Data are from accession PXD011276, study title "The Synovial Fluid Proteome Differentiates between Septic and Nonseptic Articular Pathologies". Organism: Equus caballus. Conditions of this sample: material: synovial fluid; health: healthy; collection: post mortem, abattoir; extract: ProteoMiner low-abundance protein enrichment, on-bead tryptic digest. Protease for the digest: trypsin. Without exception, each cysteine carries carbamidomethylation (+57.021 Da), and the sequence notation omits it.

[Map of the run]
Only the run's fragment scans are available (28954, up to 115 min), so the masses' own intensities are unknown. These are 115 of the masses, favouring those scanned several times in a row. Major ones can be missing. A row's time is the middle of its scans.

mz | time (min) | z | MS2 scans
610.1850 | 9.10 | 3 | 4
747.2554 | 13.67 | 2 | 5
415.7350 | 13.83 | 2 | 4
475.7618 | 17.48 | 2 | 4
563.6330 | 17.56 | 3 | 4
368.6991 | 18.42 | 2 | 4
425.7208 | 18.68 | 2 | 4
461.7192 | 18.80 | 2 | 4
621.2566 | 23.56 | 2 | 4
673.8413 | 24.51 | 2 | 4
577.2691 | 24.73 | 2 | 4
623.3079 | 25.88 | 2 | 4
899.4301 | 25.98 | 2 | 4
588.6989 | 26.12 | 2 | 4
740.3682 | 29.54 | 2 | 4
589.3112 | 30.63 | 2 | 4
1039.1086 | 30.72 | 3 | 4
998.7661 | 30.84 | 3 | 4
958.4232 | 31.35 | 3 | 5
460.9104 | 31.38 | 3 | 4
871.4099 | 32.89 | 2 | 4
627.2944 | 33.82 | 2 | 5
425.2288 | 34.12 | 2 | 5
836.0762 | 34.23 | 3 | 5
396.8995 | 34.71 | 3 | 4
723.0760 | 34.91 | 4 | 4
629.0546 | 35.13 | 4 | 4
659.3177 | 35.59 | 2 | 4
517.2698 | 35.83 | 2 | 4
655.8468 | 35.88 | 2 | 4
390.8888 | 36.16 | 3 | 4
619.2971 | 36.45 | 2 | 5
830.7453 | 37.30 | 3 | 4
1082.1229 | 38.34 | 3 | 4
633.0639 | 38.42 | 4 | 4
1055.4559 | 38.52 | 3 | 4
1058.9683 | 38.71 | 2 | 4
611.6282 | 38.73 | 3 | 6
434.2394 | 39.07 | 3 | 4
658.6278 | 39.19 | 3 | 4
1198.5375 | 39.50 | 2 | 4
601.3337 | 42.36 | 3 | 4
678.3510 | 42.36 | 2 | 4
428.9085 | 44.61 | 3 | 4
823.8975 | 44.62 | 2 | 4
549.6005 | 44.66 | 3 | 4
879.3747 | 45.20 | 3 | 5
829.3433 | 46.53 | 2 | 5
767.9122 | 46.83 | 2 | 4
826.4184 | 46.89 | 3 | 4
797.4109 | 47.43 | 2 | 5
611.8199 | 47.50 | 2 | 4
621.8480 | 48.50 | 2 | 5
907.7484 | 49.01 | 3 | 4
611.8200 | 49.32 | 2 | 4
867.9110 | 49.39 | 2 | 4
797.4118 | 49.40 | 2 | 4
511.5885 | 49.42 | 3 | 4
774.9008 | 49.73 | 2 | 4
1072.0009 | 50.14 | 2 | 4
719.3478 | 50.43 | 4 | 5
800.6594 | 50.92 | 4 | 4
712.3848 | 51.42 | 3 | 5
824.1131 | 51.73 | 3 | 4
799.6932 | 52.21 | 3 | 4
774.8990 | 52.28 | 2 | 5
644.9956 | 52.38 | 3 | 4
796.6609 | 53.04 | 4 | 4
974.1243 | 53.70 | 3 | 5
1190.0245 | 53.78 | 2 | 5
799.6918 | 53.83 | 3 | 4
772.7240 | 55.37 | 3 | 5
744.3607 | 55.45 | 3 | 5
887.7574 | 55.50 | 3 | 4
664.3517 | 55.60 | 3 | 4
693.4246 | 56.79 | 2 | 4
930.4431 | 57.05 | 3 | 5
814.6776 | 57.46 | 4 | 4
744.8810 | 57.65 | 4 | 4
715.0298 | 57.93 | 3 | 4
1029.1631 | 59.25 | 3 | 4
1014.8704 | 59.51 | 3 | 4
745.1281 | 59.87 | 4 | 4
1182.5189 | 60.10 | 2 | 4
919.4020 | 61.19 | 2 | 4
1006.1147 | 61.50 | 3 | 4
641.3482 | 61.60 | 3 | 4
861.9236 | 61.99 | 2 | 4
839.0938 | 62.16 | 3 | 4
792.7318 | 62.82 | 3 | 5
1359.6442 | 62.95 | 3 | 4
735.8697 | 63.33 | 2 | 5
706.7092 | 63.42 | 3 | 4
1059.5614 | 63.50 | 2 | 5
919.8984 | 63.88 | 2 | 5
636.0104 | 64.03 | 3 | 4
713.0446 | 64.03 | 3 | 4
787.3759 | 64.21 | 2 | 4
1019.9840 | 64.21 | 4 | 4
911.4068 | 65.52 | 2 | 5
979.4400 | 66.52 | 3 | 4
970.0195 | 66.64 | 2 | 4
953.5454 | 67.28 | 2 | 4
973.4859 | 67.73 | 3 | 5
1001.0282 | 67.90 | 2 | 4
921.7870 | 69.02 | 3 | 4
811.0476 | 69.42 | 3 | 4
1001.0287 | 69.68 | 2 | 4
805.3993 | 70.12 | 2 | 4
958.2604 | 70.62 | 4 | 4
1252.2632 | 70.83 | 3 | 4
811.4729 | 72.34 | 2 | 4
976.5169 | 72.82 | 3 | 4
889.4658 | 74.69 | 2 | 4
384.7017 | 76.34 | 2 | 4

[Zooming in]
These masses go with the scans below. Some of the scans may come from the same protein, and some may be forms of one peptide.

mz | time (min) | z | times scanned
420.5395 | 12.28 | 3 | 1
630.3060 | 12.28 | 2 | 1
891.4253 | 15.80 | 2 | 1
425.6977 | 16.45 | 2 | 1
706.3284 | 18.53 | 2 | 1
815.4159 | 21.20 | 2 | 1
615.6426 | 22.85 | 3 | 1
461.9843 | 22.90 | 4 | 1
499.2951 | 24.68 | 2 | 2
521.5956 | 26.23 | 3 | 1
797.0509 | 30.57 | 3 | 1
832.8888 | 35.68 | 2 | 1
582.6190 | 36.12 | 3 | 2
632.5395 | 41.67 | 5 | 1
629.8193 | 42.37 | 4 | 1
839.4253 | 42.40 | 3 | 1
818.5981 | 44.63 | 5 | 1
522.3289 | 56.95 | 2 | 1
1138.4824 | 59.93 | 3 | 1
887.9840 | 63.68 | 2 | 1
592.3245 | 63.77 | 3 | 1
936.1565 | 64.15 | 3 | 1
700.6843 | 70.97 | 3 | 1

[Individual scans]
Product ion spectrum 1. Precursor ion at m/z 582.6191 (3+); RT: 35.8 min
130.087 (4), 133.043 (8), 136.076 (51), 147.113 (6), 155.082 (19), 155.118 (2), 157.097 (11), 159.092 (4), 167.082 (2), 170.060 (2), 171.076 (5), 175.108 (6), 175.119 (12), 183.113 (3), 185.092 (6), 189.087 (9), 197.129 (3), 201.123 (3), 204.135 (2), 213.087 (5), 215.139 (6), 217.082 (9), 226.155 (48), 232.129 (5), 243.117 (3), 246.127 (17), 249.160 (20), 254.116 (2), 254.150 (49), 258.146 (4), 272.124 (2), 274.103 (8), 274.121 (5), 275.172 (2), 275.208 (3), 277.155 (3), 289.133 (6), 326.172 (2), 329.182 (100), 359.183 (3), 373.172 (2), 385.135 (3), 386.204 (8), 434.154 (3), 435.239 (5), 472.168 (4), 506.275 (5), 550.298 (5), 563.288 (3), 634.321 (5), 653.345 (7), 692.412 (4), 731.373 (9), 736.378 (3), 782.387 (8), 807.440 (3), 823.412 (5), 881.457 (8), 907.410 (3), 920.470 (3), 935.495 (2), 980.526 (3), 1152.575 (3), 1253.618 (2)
Candidates, best first: unidentified

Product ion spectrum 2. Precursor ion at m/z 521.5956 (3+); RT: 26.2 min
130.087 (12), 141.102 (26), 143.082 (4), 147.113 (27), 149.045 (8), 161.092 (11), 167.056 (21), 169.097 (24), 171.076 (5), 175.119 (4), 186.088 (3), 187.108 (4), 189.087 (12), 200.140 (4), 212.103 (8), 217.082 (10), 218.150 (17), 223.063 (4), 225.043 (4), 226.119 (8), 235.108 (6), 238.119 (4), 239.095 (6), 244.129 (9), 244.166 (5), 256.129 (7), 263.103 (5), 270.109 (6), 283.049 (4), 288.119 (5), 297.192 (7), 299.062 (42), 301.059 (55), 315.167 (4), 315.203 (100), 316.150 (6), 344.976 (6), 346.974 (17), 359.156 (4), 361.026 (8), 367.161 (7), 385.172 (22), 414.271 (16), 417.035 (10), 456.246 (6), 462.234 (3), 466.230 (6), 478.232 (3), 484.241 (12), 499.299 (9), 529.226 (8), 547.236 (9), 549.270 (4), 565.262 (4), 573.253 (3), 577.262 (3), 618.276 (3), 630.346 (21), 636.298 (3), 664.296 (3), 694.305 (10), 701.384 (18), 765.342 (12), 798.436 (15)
Candidates, best first:
#1 TSDKDFAPASEVPAK (high)
Protein: Uncharacterized protein (A0A9L0TEW1)
Annotated peaks:
- y1-NH3+, 130.087
- y1+, 147.113
- a2+, 161.092
- b2-H2O+, 171.076
- b2+, 189.087
- y2-H2O+, 200.140
- y2+, 218.150
- internal PAS-H2O, 238.119
- internal PAS, 256.129
- internal ASE-H2O, 270.109
- internal ASE, 288.119
- y3-H2O+, 297.192
- y3+, 315.203
- internal SEV, 316.150
- internal DKD, 359.156
- internal PASE, 385.172
- y4+, 414.271
- internal KDFA, 462.234
- internal PASEV, 484.241
- b5-H2O+, 529.226
- b5+, 547.236
- y6+, 630.346
- b6+, 694.305
- y7+, 701.384
- b7+, 765.342
- y8+, 798.436

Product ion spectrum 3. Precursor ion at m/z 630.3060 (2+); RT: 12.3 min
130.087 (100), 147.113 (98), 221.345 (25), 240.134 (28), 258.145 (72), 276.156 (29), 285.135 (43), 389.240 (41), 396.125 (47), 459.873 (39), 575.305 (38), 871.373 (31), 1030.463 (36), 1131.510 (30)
Candidates, best first:
#1 KTSCAHADLEK (high)
Protein: Complement C5 (C5, A0A9L0RMF3)
Annotated peaks:
- y1-NH3+, 130.087
- y1+, 147.113
- y2-H2O+, 258.145
- y2+, 276.156
- y3+, 389.240
- y5+, 575.305
- b8+, 871.373
- y9+, 1030.463
- y10+, 1131.510

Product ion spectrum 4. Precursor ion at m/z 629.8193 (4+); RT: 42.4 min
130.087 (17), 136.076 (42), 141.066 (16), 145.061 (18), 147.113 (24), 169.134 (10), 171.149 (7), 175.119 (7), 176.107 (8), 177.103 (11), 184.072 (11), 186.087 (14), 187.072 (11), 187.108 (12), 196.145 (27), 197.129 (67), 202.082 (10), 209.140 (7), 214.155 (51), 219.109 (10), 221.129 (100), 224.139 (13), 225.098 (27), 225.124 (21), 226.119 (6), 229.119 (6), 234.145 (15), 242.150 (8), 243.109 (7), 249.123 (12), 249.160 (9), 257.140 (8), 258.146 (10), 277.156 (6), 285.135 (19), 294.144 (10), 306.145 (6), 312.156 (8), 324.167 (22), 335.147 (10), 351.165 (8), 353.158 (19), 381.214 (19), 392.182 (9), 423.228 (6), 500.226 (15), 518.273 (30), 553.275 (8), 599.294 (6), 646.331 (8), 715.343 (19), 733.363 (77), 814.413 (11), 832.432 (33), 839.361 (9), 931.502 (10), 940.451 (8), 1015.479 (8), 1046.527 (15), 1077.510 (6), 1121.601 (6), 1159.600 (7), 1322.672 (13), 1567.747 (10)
Candidates, best first:
#1 QLSGGQNSVSHVYLDVVSQHFSK (high)
Protein: Complement C5 (C5, A0A9L0RMF3)
Annotated peaks:
- y1-NH3+, 130.087
- immonium Y, 136.076
- internal SG, 145.061
- y1+, 147.113
- internal NS-H2O, 184.072
- internal GQ, 186.087
- internal SV, 187.108
- internal NS, 202.082
- a2+, 214.155
- b2-H2O+, 224.139
- internal SH, 225.098
- b2-NH3+, 225.124
- internal LD, 229.119
- y2+, 234.145
- b2+, 242.150
- internal QN, 243.109
- internal YL-CO, 249.160
- internal HF-CO, 257.140
- internal LSG, 258.146
- internal YL, 277.156
- internal HF, 285.135
- b3-NH3+, 312.156
- internal VSH, 324.167
- internal SQH-H2O, 335.147
- internal SQH, 353.158
- y3+, 381.214
- internal YLD, 392.182
- internal SQHF, 500.226
- y4+, 518.273
- b6-H2O+, 553.275
- y5+, 646.331
- y6+, 733.363
- y7+, 832.432
- y8+, 931.502
- b10-H2O+, 940.451
- y9+, 1046.527
- b11-H2O+, 1077.510
- y11+, 1322.672
- b15-H2O+, 1567.747

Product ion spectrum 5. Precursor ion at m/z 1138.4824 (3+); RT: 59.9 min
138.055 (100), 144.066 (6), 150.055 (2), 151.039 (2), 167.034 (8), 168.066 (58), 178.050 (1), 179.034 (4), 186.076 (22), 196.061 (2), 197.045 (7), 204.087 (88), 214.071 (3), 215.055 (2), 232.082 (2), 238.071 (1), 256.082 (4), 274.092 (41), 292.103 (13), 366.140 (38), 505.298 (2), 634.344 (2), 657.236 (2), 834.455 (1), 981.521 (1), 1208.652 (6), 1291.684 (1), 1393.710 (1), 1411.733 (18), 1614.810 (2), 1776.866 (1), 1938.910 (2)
Candidates, best first:
#1 IN[Glycan:HexNAc4Hex5NeuAc2]FSLETSLGK (fairly high)
Protein: Complement C5 (C5, A0A9L0RMF3)
Annotated peaks:
- HexNAc fragment oxonium, 138.055
- HexNAc fragment oxonium, 144.066
- HexNAc-2H2O oxonium, 168.066
- HexNAc-H2O oxonium, 186.076
- HexNAc oxonium, 204.087
- NeuAc-H2O oxonium, 274.092
- NeuAc oxonium, 292.103
- HexHexNAc oxonium, 366.140
- y5+, 505.298
- y6+, 634.344
- HexHexNAcNeuAc oxonium, 657.236
- y8+, 834.455
- y9+, 981.521
- Y0+, 1208.652
- Y1+, 1411.733
- Y2+, 1614.810
- Y3+, 1776.866
- Y4+, 1938.910

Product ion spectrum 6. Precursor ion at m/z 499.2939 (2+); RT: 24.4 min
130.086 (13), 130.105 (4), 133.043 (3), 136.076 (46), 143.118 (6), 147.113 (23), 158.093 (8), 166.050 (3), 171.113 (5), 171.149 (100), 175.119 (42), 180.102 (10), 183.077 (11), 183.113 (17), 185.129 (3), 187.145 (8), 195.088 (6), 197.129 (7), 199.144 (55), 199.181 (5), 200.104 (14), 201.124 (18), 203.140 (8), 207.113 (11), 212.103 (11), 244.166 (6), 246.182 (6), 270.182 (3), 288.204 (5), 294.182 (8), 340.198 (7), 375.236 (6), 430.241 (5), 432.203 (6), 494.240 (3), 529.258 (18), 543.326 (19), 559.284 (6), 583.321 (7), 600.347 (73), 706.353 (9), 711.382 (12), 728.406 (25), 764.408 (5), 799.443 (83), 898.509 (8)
Candidates, best first:
#1 VVAQGPASLR (high)
Protein: Angiopoietin-2 (ANGPT4, F6YF49)
Annotated peaks:
- internal VA-CO, 143.118
- y1-NH3+, 158.093
- internal VA, 171.113
- a2+, 171.149
- y1+, 175.119
- internal SL-H2O, 183.113
- b2+, 199.144
- internal AQ, 200.104
- internal SL, 201.124
- b3+, 270.182
- y2+, 288.204
- y3+, 375.236
- y5+, 543.326
- y6-NH3+, 583.321
- y6+, 600.347
- y7-NH3+, 711.382
- y7+, 728.406
- y8+, 799.443
- y9+, 898.509

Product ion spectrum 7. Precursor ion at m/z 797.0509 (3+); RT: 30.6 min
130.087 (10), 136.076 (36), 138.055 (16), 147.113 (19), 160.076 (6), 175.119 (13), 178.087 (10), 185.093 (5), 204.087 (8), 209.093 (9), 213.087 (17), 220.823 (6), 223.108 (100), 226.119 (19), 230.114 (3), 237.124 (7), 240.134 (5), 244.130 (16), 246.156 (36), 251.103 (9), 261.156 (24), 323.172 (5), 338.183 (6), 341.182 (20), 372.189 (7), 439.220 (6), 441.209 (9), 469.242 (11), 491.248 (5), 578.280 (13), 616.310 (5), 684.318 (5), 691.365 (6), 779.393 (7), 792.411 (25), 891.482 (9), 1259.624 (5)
Candidates, best first:
#1 SYPDKQFTYSSGHVTLSTENK (fairly high)
Protein: Complement C5 (C5, A0A9L0RMF3)
Annotated peaks:
- y1-NH3+, 130.087
- immonium Y, 136.076
- y1+, 147.113
- internal PD-CO, 185.093
- internal PD, 213.087
- a2+, 223.108
- y4-H2O++, 237.124
- y2-NH3+, 244.130
- b2+, 251.103
- y2+, 261.156
- internal HVT, 338.183
- internal PDK, 341.182
- y3-H2O+, 372.189
- internal PDKQ, 469.242
- y4+, 491.248
- y5+, 578.280
- internal PDKQF, 616.310
- y6+, 691.365
- y7+, 792.411
- y8+, 891.482
- y12+, 1259.624

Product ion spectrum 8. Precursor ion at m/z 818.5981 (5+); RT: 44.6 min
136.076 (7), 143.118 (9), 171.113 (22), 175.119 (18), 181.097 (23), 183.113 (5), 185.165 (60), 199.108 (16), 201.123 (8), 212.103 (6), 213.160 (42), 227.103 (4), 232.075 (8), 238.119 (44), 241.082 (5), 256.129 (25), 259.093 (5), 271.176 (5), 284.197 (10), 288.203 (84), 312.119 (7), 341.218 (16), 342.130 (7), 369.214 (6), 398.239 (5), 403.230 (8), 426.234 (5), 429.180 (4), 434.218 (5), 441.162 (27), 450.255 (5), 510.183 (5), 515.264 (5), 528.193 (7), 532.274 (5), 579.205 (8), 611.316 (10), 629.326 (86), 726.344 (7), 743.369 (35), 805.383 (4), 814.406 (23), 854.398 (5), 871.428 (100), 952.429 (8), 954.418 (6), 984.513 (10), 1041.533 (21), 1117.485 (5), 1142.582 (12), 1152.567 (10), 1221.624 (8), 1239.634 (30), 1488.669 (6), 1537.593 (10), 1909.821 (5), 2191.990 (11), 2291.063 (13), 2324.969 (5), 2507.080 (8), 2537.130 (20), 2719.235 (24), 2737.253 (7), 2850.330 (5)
Candidates, best first:
#1 IVACASYKPDKEESSSGSSHAVMDISLPTGIGANPEDLR (high)
Protein: Complement C5 (C5, A0A9L0RMF3)
Annotated peaks:
- immonium Y, 136.076
- internal VA-CO, 143.118
- internal VA, 171.113
- y1+, 175.119
- internal PT-H2O, 181.097
- internal IS-H2O, 183.113
- a2+, 185.165
- internal PT, 199.108
- internal IS, 201.123
- internal NP, 212.103
- b2+, 213.160
- internal PE, 227.103
- internal AC, 232.075
- internal PTG-H2O, 238.119
- internal EE-H2O, 241.082
- internal PTG, 256.129
- internal EE, 259.093
- y2-NH3+, 271.176
- b3+, 284.197
- y2+, 288.203
- internal PED, 342.130
- internal LPTG, 369.214
- y3+, 403.230
- internal PTGIG, 426.234
- b5+, 515.264
- y4+, 532.274
- y5-H2O+, 611.316
- y5+, 629.326
- y6-NH3+, 726.344
- y6+, 743.369
- y7+, 814.406
- y8-NH3+, 854.398
- y8+, 871.428
- y9+, 984.513
- y10+, 1041.533
- y11+, 1142.582
- y12-H2O+, 1221.624
- y12+, 1239.634
- b21+, 2191.990
- b22+, 2291.063
- b24+, 2537.130
- b26-H2O+, 2719.235
- b26+, 2737.253
- b27+, 2850.330

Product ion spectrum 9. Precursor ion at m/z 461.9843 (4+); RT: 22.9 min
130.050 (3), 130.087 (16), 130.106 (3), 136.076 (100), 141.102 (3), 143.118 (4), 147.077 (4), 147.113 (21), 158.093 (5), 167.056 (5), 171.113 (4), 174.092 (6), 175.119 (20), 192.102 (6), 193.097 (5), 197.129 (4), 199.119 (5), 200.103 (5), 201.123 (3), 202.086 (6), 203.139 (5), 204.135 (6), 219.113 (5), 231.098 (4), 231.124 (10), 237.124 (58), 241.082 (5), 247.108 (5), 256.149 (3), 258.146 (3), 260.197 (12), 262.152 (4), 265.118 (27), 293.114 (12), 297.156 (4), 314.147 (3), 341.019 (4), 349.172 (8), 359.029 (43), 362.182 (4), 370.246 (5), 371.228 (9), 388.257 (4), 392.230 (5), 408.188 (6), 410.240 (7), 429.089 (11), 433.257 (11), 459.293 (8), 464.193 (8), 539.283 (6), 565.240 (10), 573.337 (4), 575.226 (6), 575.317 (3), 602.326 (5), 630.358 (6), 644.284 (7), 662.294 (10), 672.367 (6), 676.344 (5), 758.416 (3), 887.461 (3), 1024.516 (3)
Candidates, best first:
#1 TYEEGLKHEANNAQLK (high)
Protein: Stress-induced-phosphoprotein 1 (STIP1, F7E1X2)
Annotated peaks:
- y1-NH3+, 130.087
- immonium Y, 136.076
- internal GL-CO, 143.118
- y1+, 147.113
- internal GL, 171.113
- internal AQ, 200.103
- a2+, 237.124
- b2-H2O+, 247.108
- y2+, 260.197
- b2+, 265.118
- internal YE, 293.114
- internal NAQ, 314.147
- y3-H2O+, 370.246
- y3-NH3+, 371.228
- y3+, 388.257
- y4+, 459.293
- y5+, 573.337
- y7+, 758.416
- y8+, 887.461
- y9+, 1024.516

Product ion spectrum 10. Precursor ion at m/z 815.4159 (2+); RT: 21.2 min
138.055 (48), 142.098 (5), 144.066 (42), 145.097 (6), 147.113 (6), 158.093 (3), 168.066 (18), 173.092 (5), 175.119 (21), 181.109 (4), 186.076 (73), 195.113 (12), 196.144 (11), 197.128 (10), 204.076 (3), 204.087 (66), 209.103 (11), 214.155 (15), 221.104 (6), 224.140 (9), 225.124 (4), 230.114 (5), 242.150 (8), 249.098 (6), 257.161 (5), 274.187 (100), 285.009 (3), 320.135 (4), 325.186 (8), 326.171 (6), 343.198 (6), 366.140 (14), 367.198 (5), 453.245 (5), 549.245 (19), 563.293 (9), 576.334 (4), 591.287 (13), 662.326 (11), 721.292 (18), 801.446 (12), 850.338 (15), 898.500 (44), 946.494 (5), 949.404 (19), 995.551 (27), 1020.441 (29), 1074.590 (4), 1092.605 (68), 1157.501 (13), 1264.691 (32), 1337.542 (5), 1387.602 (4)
Candidates, best first:
#1 TAPPPPGASQTIK plus O-linked sugar of composition HexNAc1Hex1 (+365.132 Da), site not determined (fairly high)
Protein: Uncharacterized protein (A0A9L0TEW1)
Annotated peaks:
- HexNAc fragment oxonium, 138.055
- HexNAc fragment oxonium, 144.066
- a2+, 145.097
- y1+, 147.113
- HexNAc-2H2O oxonium, 168.066
- b2+, 173.092
- HexNAc-H2O oxonium, 186.076
- internal PP, 195.113
- HexNAc oxonium, 204.087
- internal QT, 230.114
- a3+, 242.150
- internal QTI-H2O, 325.186
- internal QTI, 343.198
- HexHexNAc oxonium, 366.140
- b4+, 367.198
- y5+, 576.334
- y8+, 801.446
- y9+, 898.500
- y10+, 995.551
- y11-H2O+, 1074.590
- y11+, 1092.605
- Y0+, 1264.691

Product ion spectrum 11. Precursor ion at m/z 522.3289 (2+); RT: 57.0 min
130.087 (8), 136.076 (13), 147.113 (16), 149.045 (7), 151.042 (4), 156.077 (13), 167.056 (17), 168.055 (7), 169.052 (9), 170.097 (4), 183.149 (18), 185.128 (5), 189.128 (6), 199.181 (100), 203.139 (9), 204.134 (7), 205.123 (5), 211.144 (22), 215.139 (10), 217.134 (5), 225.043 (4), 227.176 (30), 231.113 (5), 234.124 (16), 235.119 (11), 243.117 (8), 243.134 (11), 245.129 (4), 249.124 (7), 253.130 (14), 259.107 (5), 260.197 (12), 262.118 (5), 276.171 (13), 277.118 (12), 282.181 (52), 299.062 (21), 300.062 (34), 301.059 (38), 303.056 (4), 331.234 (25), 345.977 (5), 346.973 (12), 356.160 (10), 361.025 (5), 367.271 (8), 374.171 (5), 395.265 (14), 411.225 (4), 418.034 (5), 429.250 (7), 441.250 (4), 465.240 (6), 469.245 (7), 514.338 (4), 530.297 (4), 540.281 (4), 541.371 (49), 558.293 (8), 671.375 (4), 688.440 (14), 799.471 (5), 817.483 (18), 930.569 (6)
Candidates, best first:
#1 LLEFPLALK (high)
Protein: Stress-induced-phosphoprotein 1 (STIP1, F7E1X2)
Annotated peaks:
- y1-NH3+, 130.087
- y1+, 147.113
- a2+, 199.181
- b2+, 227.176
- y2+, 260.197
- internal PLA, 282.181
- y3+, 331.234
- internal EFP-H2O, 356.160
- internal EFP, 374.171
- internal PLAL, 395.265
- internal FPLA, 429.250
- y5+, 541.371
- y6+, 688.440
- y7-H2O+, 799.471
- y7+, 817.483
- y8+, 930.569

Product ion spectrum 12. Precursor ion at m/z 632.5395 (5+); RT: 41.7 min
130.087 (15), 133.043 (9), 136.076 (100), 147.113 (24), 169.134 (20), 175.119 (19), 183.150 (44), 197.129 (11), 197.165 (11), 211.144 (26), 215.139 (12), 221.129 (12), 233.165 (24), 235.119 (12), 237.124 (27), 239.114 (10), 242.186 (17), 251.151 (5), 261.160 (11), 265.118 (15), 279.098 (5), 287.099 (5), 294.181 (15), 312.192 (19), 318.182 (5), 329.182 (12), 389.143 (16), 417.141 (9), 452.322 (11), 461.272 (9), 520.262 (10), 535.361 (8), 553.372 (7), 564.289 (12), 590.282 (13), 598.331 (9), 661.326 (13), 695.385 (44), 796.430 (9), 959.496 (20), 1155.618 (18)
Candidates, best first:
#1 KIPITYDNGFLFIHTDKPVYTPHQSVK (fairly high)
Protein: Complement C5 (C5, A0A9L0RMF3)
Annotated peaks:
- y1-NH3+, 130.087
- immonium Y, 136.076
- y1+, 147.113
- internal PV-CO, 169.134
- internal IP-CO, 183.150
- internal PV, 197.129
- internal IP, 211.144
- internal IT, 215.139
- internal FL-CO, 233.165
- internal PH, 235.119
- internal TY-CO, 237.124
- internal HT, 239.114
- b2+, 242.186
- internal IH, 251.151
- internal FL, 261.160
- internal TY, 265.118
- internal YD, 279.098
- internal DNG, 287.099
- internal PIT-H2O, 294.181
- internal PIT, 312.192
- internal GFL, 318.182
- b4+, 452.322
- y4+, 461.272
- b5-H2O+, 535.361
- b5+, 553.372
- internal PITYD, 590.282
- y5+, 598.331
- y6+, 695.385
- y7+, 796.430
- y8+, 959.496
- y10+, 1155.618

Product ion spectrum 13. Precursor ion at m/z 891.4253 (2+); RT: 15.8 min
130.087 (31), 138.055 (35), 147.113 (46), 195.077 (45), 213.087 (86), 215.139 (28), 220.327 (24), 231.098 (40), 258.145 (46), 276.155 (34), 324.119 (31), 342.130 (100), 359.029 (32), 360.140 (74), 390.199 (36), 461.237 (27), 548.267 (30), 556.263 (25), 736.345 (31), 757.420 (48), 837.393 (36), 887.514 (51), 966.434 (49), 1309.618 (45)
Candidates, best first:
#1 ETEITNKETSTSANEK (high)
Protein: Uncharacterized protein (A0A9L0TEW1)
Annotated peaks:
- y1-NH3+, 130.087
- y1+, 147.113
- b2-H2O+, 213.087
- internal IT, 215.139
- b2+, 231.098
- y2-H2O+, 258.145
- y2+, 276.155
- b3-H2O+, 342.130
- b3+, 360.140
- y3+, 390.199
- y4+, 461.237
- y5+, 548.267
- b5-H2O+, 556.263
- y7+, 736.345
- y8+, 837.393
- y9+, 966.434
- y12+, 1309.618

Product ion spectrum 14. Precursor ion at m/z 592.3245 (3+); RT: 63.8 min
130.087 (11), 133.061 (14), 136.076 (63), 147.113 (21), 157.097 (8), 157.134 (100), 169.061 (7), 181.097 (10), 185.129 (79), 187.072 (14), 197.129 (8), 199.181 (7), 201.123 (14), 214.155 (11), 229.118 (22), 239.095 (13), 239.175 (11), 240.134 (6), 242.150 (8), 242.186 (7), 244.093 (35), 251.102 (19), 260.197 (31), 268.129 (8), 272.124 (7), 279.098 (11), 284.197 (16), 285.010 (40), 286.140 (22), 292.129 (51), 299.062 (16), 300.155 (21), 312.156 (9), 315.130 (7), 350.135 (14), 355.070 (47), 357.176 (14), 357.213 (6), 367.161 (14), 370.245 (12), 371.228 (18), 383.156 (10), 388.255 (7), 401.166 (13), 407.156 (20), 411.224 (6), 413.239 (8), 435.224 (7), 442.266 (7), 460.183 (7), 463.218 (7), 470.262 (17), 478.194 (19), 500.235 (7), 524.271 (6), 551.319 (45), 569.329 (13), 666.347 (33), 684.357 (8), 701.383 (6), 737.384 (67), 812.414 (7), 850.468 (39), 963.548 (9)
Candidates, best first:
#1 ALVEGVDQLLADYQIK (high)
Protein: Complement C5 (C5, A0A9L0RMF3)
Annotated peaks:
- y1-NH3+, 130.087
- immonium Y, 136.076
- y1+, 147.113
- internal GV, 157.097
- a2+, 157.134
- internal EG-H2O, 169.061
- b2+, 185.129
- internal EG, 187.072
- internal VE-CO, 201.123
- internal QL-CO, 214.155
- internal VE, 229.118
- internal QL, 242.150
- y2-H2O+, 242.186
- internal DQ, 244.093
- internal DY-CO, 251.102
- y2+, 260.197
- internal VEG-H2O, 268.129
- internal GVD, 272.124
- internal DY, 279.098
- b3+, 284.197
- internal VEG, 286.140
- internal YQ, 292.129
- internal LAD, 300.155
- internal ADY, 350.135
- internal DQL, 357.176
- y3-H2O+, 370.245
- y3-NH3+, 371.228
- y3+, 388.255
- internal EGVD, 401.166
- internal DYQ, 407.156
- b4+, 413.239
- a5+, 442.266
- internal LADY, 463.218
- b5+, 470.262
- internal ADYQ, 478.194
- y4+, 551.319
- b6+, 569.329
- y5+, 666.347
- b7+, 684.357
- y6+, 737.384
- b8+, 812.414
- y7+, 850.468
- y8+, 963.548

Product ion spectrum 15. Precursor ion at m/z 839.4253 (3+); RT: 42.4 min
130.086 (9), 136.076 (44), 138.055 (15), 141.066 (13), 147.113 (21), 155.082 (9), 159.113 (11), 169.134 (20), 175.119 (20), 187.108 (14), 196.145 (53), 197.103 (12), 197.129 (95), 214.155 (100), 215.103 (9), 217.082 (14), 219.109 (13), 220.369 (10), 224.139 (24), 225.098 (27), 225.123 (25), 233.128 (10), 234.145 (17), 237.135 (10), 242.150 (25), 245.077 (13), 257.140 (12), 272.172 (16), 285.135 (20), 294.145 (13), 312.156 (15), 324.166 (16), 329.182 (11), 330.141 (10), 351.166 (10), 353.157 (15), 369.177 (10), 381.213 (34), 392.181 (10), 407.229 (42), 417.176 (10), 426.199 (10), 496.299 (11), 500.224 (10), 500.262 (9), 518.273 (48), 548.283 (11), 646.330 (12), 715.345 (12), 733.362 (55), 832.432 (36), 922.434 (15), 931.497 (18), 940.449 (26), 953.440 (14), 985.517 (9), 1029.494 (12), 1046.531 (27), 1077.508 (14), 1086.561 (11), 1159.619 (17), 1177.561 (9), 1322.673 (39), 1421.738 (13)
The same neutral mass as scan 4, at another charge and at about the same time. Recurring here: scan 4's y3+, y4+, y5+, y6+, y7+, y8+, y9+ and y11+.
Candidates, best first:
#1 QLSGGQNSVSHVYLDVVSQHFSK (high)
Protein: Complement C5 (C5, A0A9L0RMF3)
Annotated peaks:
- y1-NH3+, 130.086
- immonium Y, 136.076
- y1+, 147.113
- internal SV-CO, 159.113
- internal SV, 187.108
- internal SH-CO, 197.103
- a2+, 214.155
- internal DV, 215.103
- b2-H2O+, 224.139
- internal SH, 225.098
- b2-NH3+, 225.123
- y2+, 234.145
- internal HV, 237.135
- b2+, 242.150
- internal HF-CO, 257.140
- internal HF, 285.135
- b3-NH3+, 312.156
- internal VSH, 324.166
- b3+, 329.182
- internal QNS, 330.141
- internal SQH, 353.157
- b4-NH3+, 369.177
- y3+, 381.213
- internal YLD, 392.181
- b5-NH3+, 426.199
- internal SQHF, 500.224
- y4-H2O+, 500.262
- y4+, 518.273
- y5+, 646.330
- y6+, 733.362
- y7+, 832.432
- y8+, 931.497
- b10-H2O+, 940.449
- y9-NH3+, 1029.494
- y9+, 1046.531
- b11-H2O+, 1077.508
- y10+, 1159.619
- b12-NH3+, 1177.561
- y11+, 1322.673
- y12+, 1421.738

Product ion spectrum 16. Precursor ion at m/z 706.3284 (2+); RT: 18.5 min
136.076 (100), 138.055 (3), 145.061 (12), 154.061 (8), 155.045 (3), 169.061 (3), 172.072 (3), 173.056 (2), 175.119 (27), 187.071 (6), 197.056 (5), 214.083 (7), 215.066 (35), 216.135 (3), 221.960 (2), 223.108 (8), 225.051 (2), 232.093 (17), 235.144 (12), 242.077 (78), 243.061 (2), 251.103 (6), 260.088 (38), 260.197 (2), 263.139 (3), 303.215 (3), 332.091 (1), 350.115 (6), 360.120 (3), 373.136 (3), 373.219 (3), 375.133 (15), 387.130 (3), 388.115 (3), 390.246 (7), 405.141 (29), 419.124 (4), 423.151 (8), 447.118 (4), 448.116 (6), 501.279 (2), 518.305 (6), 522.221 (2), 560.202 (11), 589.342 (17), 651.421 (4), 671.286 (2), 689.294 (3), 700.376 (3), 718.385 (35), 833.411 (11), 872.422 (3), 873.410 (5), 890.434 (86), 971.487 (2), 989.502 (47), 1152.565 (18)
Candidates, best first: unassigned

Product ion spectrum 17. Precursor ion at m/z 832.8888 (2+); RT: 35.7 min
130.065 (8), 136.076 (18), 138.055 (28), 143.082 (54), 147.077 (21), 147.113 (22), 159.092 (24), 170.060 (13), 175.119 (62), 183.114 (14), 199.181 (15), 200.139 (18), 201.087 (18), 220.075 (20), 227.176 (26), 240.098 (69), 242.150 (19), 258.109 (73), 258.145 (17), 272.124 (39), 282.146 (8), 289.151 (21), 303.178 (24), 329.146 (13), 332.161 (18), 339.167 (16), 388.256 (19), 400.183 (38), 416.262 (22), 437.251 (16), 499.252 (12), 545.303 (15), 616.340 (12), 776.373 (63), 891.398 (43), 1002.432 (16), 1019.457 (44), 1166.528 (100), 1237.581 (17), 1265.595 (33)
Candidates, best first:
#1 AAEQVFQDCAEIQR (high)
Protein: Angiopoietin-2 (ANGPT4, F6YF49)
Annotated peaks:
- b2+, 143.082
- y1+, 175.119
- internal AE, 201.087
- internal EQ-H2O, 240.098
- internal IQ, 242.150
- internal EQ, 258.109
- b3+, 272.124
- y2+, 303.178
- internal AEQ, 329.146
- b4+, 400.183
- y3+, 416.262
- b5+, 499.252
- y4+, 545.303
- y5+, 616.340
- y6+, 776.373
- y7+, 891.398
- y8-NH3+, 1002.432
- y8+, 1019.457
- y9+, 1166.528
- y10+, 1265.595

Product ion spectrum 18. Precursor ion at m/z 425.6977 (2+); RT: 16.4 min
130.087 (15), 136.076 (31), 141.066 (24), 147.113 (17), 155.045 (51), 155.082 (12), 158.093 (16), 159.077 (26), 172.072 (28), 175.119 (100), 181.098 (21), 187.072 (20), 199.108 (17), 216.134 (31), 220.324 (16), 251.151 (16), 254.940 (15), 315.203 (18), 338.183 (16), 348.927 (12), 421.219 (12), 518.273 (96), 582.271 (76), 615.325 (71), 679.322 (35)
Candidates, best first:
#1 GNPPM[Oxidation]YR (fairly high)
Protein: Complement C5 (C5, A0A9L0RMF3)
Annotated peaks:
- immonium Y, 136.076
- b2-NH3+, 155.045
- y1-NH3+, 158.093
- b2+, 172.072
- y1+, 175.119
- y2+, 338.183
- y3-CH4SO+, 421.219
- y4-CH4SO+, 518.273
- y4+, 582.271
- y5-CH4SO+, 615.325
- y5+, 679.322

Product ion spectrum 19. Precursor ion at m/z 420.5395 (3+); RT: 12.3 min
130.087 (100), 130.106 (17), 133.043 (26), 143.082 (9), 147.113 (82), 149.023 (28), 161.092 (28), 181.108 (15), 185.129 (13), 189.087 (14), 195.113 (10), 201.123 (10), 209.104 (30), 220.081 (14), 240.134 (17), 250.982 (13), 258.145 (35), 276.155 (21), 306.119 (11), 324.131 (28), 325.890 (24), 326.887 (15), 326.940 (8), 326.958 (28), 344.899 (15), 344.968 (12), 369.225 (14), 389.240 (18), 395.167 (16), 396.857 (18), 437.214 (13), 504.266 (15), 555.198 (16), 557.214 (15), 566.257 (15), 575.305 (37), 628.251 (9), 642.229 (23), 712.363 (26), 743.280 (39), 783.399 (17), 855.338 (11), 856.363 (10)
The same neutral mass as scan 3, in a different charge state and at about the same time. The peaks in common include scan 3's y1+, y2+, y3+ and y5+.
Candidates, best first:
#1 KTSCAHADLEK (high)
Protein: Complement C5 (C5, A0A9L0RMF3)
Annotated peaks:
- y1-NH3+, 130.087
- immonium C(cam), 133.043
- y1+, 147.113
- y2-H2O+, 258.145
- y2+, 276.155
- internal HAD, 324.131
- y3+, 389.240
- internal AHAD, 395.167
- internal HADL, 437.214
- y4+, 504.266
- y10++, 566.257
- y5+, 575.305
- y6+, 712.363
- y7+, 783.399

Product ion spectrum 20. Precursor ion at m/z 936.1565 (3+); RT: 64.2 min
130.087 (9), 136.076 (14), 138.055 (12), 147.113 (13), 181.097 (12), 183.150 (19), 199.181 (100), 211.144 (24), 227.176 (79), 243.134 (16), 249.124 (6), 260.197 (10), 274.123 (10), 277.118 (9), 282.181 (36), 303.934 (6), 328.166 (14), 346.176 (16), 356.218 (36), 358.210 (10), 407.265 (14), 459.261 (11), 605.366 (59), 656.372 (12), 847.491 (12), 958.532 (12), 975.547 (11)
Relative to scan 11, the neutral mass is about 1762.80 Da heavier. The peaks in common include scan 11's b2+, y1+ and y2+.
Candidates, best first:
#1 LLEFPLALKDCEECIQLEPTFIK (fairly high)
Protein: Stress-induced-phosphoprotein 1 (STIP1, F7E1X2)
Annotated peaks:
- y1-NH3+, 130.087
- y1+, 147.113
- internal PL-CO, 183.150
- a2+, 199.181
- internal PL, 211.144
- b2+, 227.176
- internal LE, 243.134
- internal TF, 249.124
- y2+, 260.197
- internal CI, 274.123
- internal EF, 277.118
- internal PLA, 282.181
- internal PTF-H2O, 328.166
- internal PTF, 346.176
- b3+, 356.218
- internal FPL, 358.210
- y3+, 407.265
- internal PTFI, 459.261
- y5+, 605.366
- y7+, 847.491
- y8-NH3+, 958.532
- y8+, 975.547

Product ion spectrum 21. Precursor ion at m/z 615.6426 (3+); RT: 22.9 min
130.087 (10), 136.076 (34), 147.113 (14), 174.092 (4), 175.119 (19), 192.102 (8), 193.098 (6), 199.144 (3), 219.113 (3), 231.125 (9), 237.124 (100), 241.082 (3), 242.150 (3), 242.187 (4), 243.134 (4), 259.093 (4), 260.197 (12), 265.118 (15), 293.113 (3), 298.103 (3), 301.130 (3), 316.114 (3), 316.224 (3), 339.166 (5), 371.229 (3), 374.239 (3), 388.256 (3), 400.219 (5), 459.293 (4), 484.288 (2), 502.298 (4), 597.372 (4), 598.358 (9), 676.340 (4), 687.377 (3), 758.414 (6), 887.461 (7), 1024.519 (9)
Same neutral mass as scan 9, at another charge and at about the same time. Recurring here: that scan's b2+, y1+, y2+, y3+, y4+, y7+, y8+ and y9+.
Candidates, best first:
#1 TYEEGLKHEANNAQLK (high)
Protein: Stress-induced-phosphoprotein 1 (STIP1, F7E1X2)
Annotated peaks:
- y1-NH3+, 130.087
- immonium Y, 136.076
- y1+, 147.113
- a2+, 237.124
- internal EE-H2O, 241.082
- internal QL, 242.150
- y2-H2O+, 242.187
- internal EE, 259.093
- y2+, 260.197
- b2+, 265.118
- internal YE, 293.113
- internal EEG-H2O, 298.103
- internal EEG, 316.114
- y3-NH3+, 371.229
- y3+, 388.256
- y4+, 459.293
- y6+, 687.377
- y7+, 758.414
- y8+, 887.461
- y9+, 1024.519

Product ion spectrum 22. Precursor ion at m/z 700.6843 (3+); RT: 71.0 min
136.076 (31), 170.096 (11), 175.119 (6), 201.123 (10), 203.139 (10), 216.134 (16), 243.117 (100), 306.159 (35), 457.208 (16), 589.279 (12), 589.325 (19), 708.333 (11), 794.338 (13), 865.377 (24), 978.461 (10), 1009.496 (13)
Candidates, best first:
#1 M[Oxidation]VETT[Dehydrated]AYALLTSLSLSDMR (very low)
#2 M[Oxidation]VET[Dehydrated]TAYALLTSLSLSDMR (very low)
#3 M[Oxidation]VE[Dehydrated]TTAYALLTSLSLSDMR (very low)
Protein: Complement C5 (C5, A0A9L0RMF3), if the peptide is right
Annotated peaks (top candidate):
- immonium Y, 136.076
- y1+, 175.119
- internal SL, 201.123
- y2+, 306.159
- y6+, 708.333
- b7+, 794.338
- b8+, 865.377
- b9+, 978.461
- y9+, 1009.496

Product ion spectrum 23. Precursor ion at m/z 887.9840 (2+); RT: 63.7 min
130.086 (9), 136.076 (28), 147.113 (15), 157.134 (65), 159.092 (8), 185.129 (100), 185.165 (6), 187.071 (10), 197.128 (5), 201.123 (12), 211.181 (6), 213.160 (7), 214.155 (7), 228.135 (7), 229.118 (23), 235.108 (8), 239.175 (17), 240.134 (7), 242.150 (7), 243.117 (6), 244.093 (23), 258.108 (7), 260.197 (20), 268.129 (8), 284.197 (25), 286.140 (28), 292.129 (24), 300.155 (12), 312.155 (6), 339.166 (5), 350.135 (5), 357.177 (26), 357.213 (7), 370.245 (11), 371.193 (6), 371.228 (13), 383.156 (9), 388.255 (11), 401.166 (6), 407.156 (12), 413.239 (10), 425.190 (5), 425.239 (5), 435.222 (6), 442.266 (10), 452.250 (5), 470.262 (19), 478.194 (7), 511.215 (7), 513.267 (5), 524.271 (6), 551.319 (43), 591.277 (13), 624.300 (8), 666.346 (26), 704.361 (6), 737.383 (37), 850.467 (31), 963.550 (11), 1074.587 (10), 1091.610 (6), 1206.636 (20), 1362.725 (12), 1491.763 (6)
The same neutral mass as scan 14, in a different charge state and at about the same time. Recurring here: that scan's y1+, y2+, y3+, y4+, y5+, y6+, y7+ and y8+.
Candidates, best first:
#1 ALVEGVDQLLADYQIK (high)
Protein: Complement C5 (C5, A0A9L0RMF3)
Annotated peaks:
- y1-NH3+, 130.086
- immonium Y, 136.076
- y1+, 147.113
- a2+, 157.134
- b2+, 185.129
- internal LV-CO, 185.165
- internal EG, 187.071
- internal VE-CO, 201.123
- internal LV, 213.160
- internal QL-CO, 214.155
- internal VE, 229.118
- internal QL, 242.150
- internal DQ, 244.093
- y2+, 260.197
- internal VEG-H2O, 268.129
- b3+, 284.197
- internal VEG, 286.140
- internal YQ, 292.129
- internal LAD, 300.155
- internal ADY, 350.135
- internal DQL, 357.177
- y3-H2O+, 370.245
- y3-NH3+, 371.228
- y3+, 388.255
- internal EGVD, 401.166
- internal DYQ, 407.156
- b4+, 413.239
- a5+, 442.266
- b5-H2O+, 452.250
- b5+, 470.262
- internal ADYQ, 478.194
- y4+, 551.319
- y5+, 666.346
- y6+, 737.383
- y7+, 850.467
- y8+, 963.550
- y9-NH3+, 1074.587
- y9+, 1091.610
- y10+, 1206.636
- y12+, 1362.725
- y13+, 1491.763

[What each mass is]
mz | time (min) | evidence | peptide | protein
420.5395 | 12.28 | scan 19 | KTSCAHADLEK | Complement C5 (A0A9L0RMF3)
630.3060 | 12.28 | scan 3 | KTSCAHADLEK | Complement C5 (A0A9L0RMF3)
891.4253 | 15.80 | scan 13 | ETEITNKETSTSANEK | Uncharacterized protein (A0A9L0TEW1)
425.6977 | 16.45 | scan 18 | GNPPM[Oxidation]YR | Complement C5 (A0A9L0RMF3)
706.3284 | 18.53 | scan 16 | not assigned | -
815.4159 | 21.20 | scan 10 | TAPPPPGASQTIK and O-linked sugar of composition HexNAc1Hex1 (+365.132 Da), position not fixed by the fragments | Uncharacterized protein (A0A9L0TEW1)
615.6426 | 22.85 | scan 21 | TYEEGLKHEANNAQLK | STIP1
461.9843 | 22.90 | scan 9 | TYEEGLKHEANNAQLK | STIP1
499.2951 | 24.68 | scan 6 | VVAQGPASLR | ANGPT4
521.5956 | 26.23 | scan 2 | TSDKDFAPASEVPAK | Uncharacterized protein (A0A9L0TEW1)
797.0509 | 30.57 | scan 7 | SYPDKQFTYSSGHVTLSTENK | Complement C5 (A0A9L0RMF3)
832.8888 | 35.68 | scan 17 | AAEQVFQDCAEIQR | ANGPT4
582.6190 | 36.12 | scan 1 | not assigned | -
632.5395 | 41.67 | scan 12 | KIPITYDNGFLFIHTDKPVYTPHQSVK | Complement C5 (A0A9L0RMF3)
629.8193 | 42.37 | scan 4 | QLSGGQNSVSHVYLDVVSQHFSK | Complement C5 (A0A9L0RMF3)
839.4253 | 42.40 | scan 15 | QLSGGQNSVSHVYLDVVSQHFSK | Complement C5 (A0A9L0RMF3)
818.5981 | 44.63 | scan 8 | IVACASYKPDKEESSSGSSHAVMDISLPTGIGANPEDLR | Complement C5 (A0A9L0RMF3)
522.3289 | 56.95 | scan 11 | LLEFPLALK | STIP1
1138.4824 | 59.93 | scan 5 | IN[Glycan:HexNAc4Hex5NeuAc2]FSLETSLGK | Complement C5 (A0A9L0RMF3)
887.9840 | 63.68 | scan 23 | ALVEGVDQLLADYQIK | Complement C5 (A0A9L0RMF3)
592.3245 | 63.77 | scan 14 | ALVEGVDQLLADYQIK | Complement C5 (A0A9L0RMF3)
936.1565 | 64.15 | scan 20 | LLEFPLALKDCEECIQLEPTFIK | STIP1
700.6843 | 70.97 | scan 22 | M[Oxidation]VETT[Dehydrated]AYALLTSLSLSDMR (only a guess) | Complement C5 (A0A9L0RMF3), if the peptide is right

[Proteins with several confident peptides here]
- Scans 2, 10 and 13: 3 peptides of Uncharacterized protein (A0A9L0TEW1). These scans cover residues 27-39, 196-211 and 222-236 of its 333 residues.
- Scans 3, 4, 5, 7, 8, 12, 14, 15, 18, 19 and 23: 8 peptides of Complement C5 (C5, A0A9L0RMF3). These scans cover residues 58-78, 91-113, 116-142, 910-920, 1220-1226, 1402-1456 and 1603-1613 of its 1679 residues. Scan 22 may belong here too.
- Scans 6 and 17: 2 peptides of Angiopoietin-2 (ANGPT4, F6YF49). These scans cover residues 267-290 of its 497 residues.
- Scans 9, 11, 20 and 21: 3 peptides of Stress-induced-phosphoprotein 1 (STIP1, F7E1X2). These scans cover residues 94-109 and 407-429 of its 543 residues.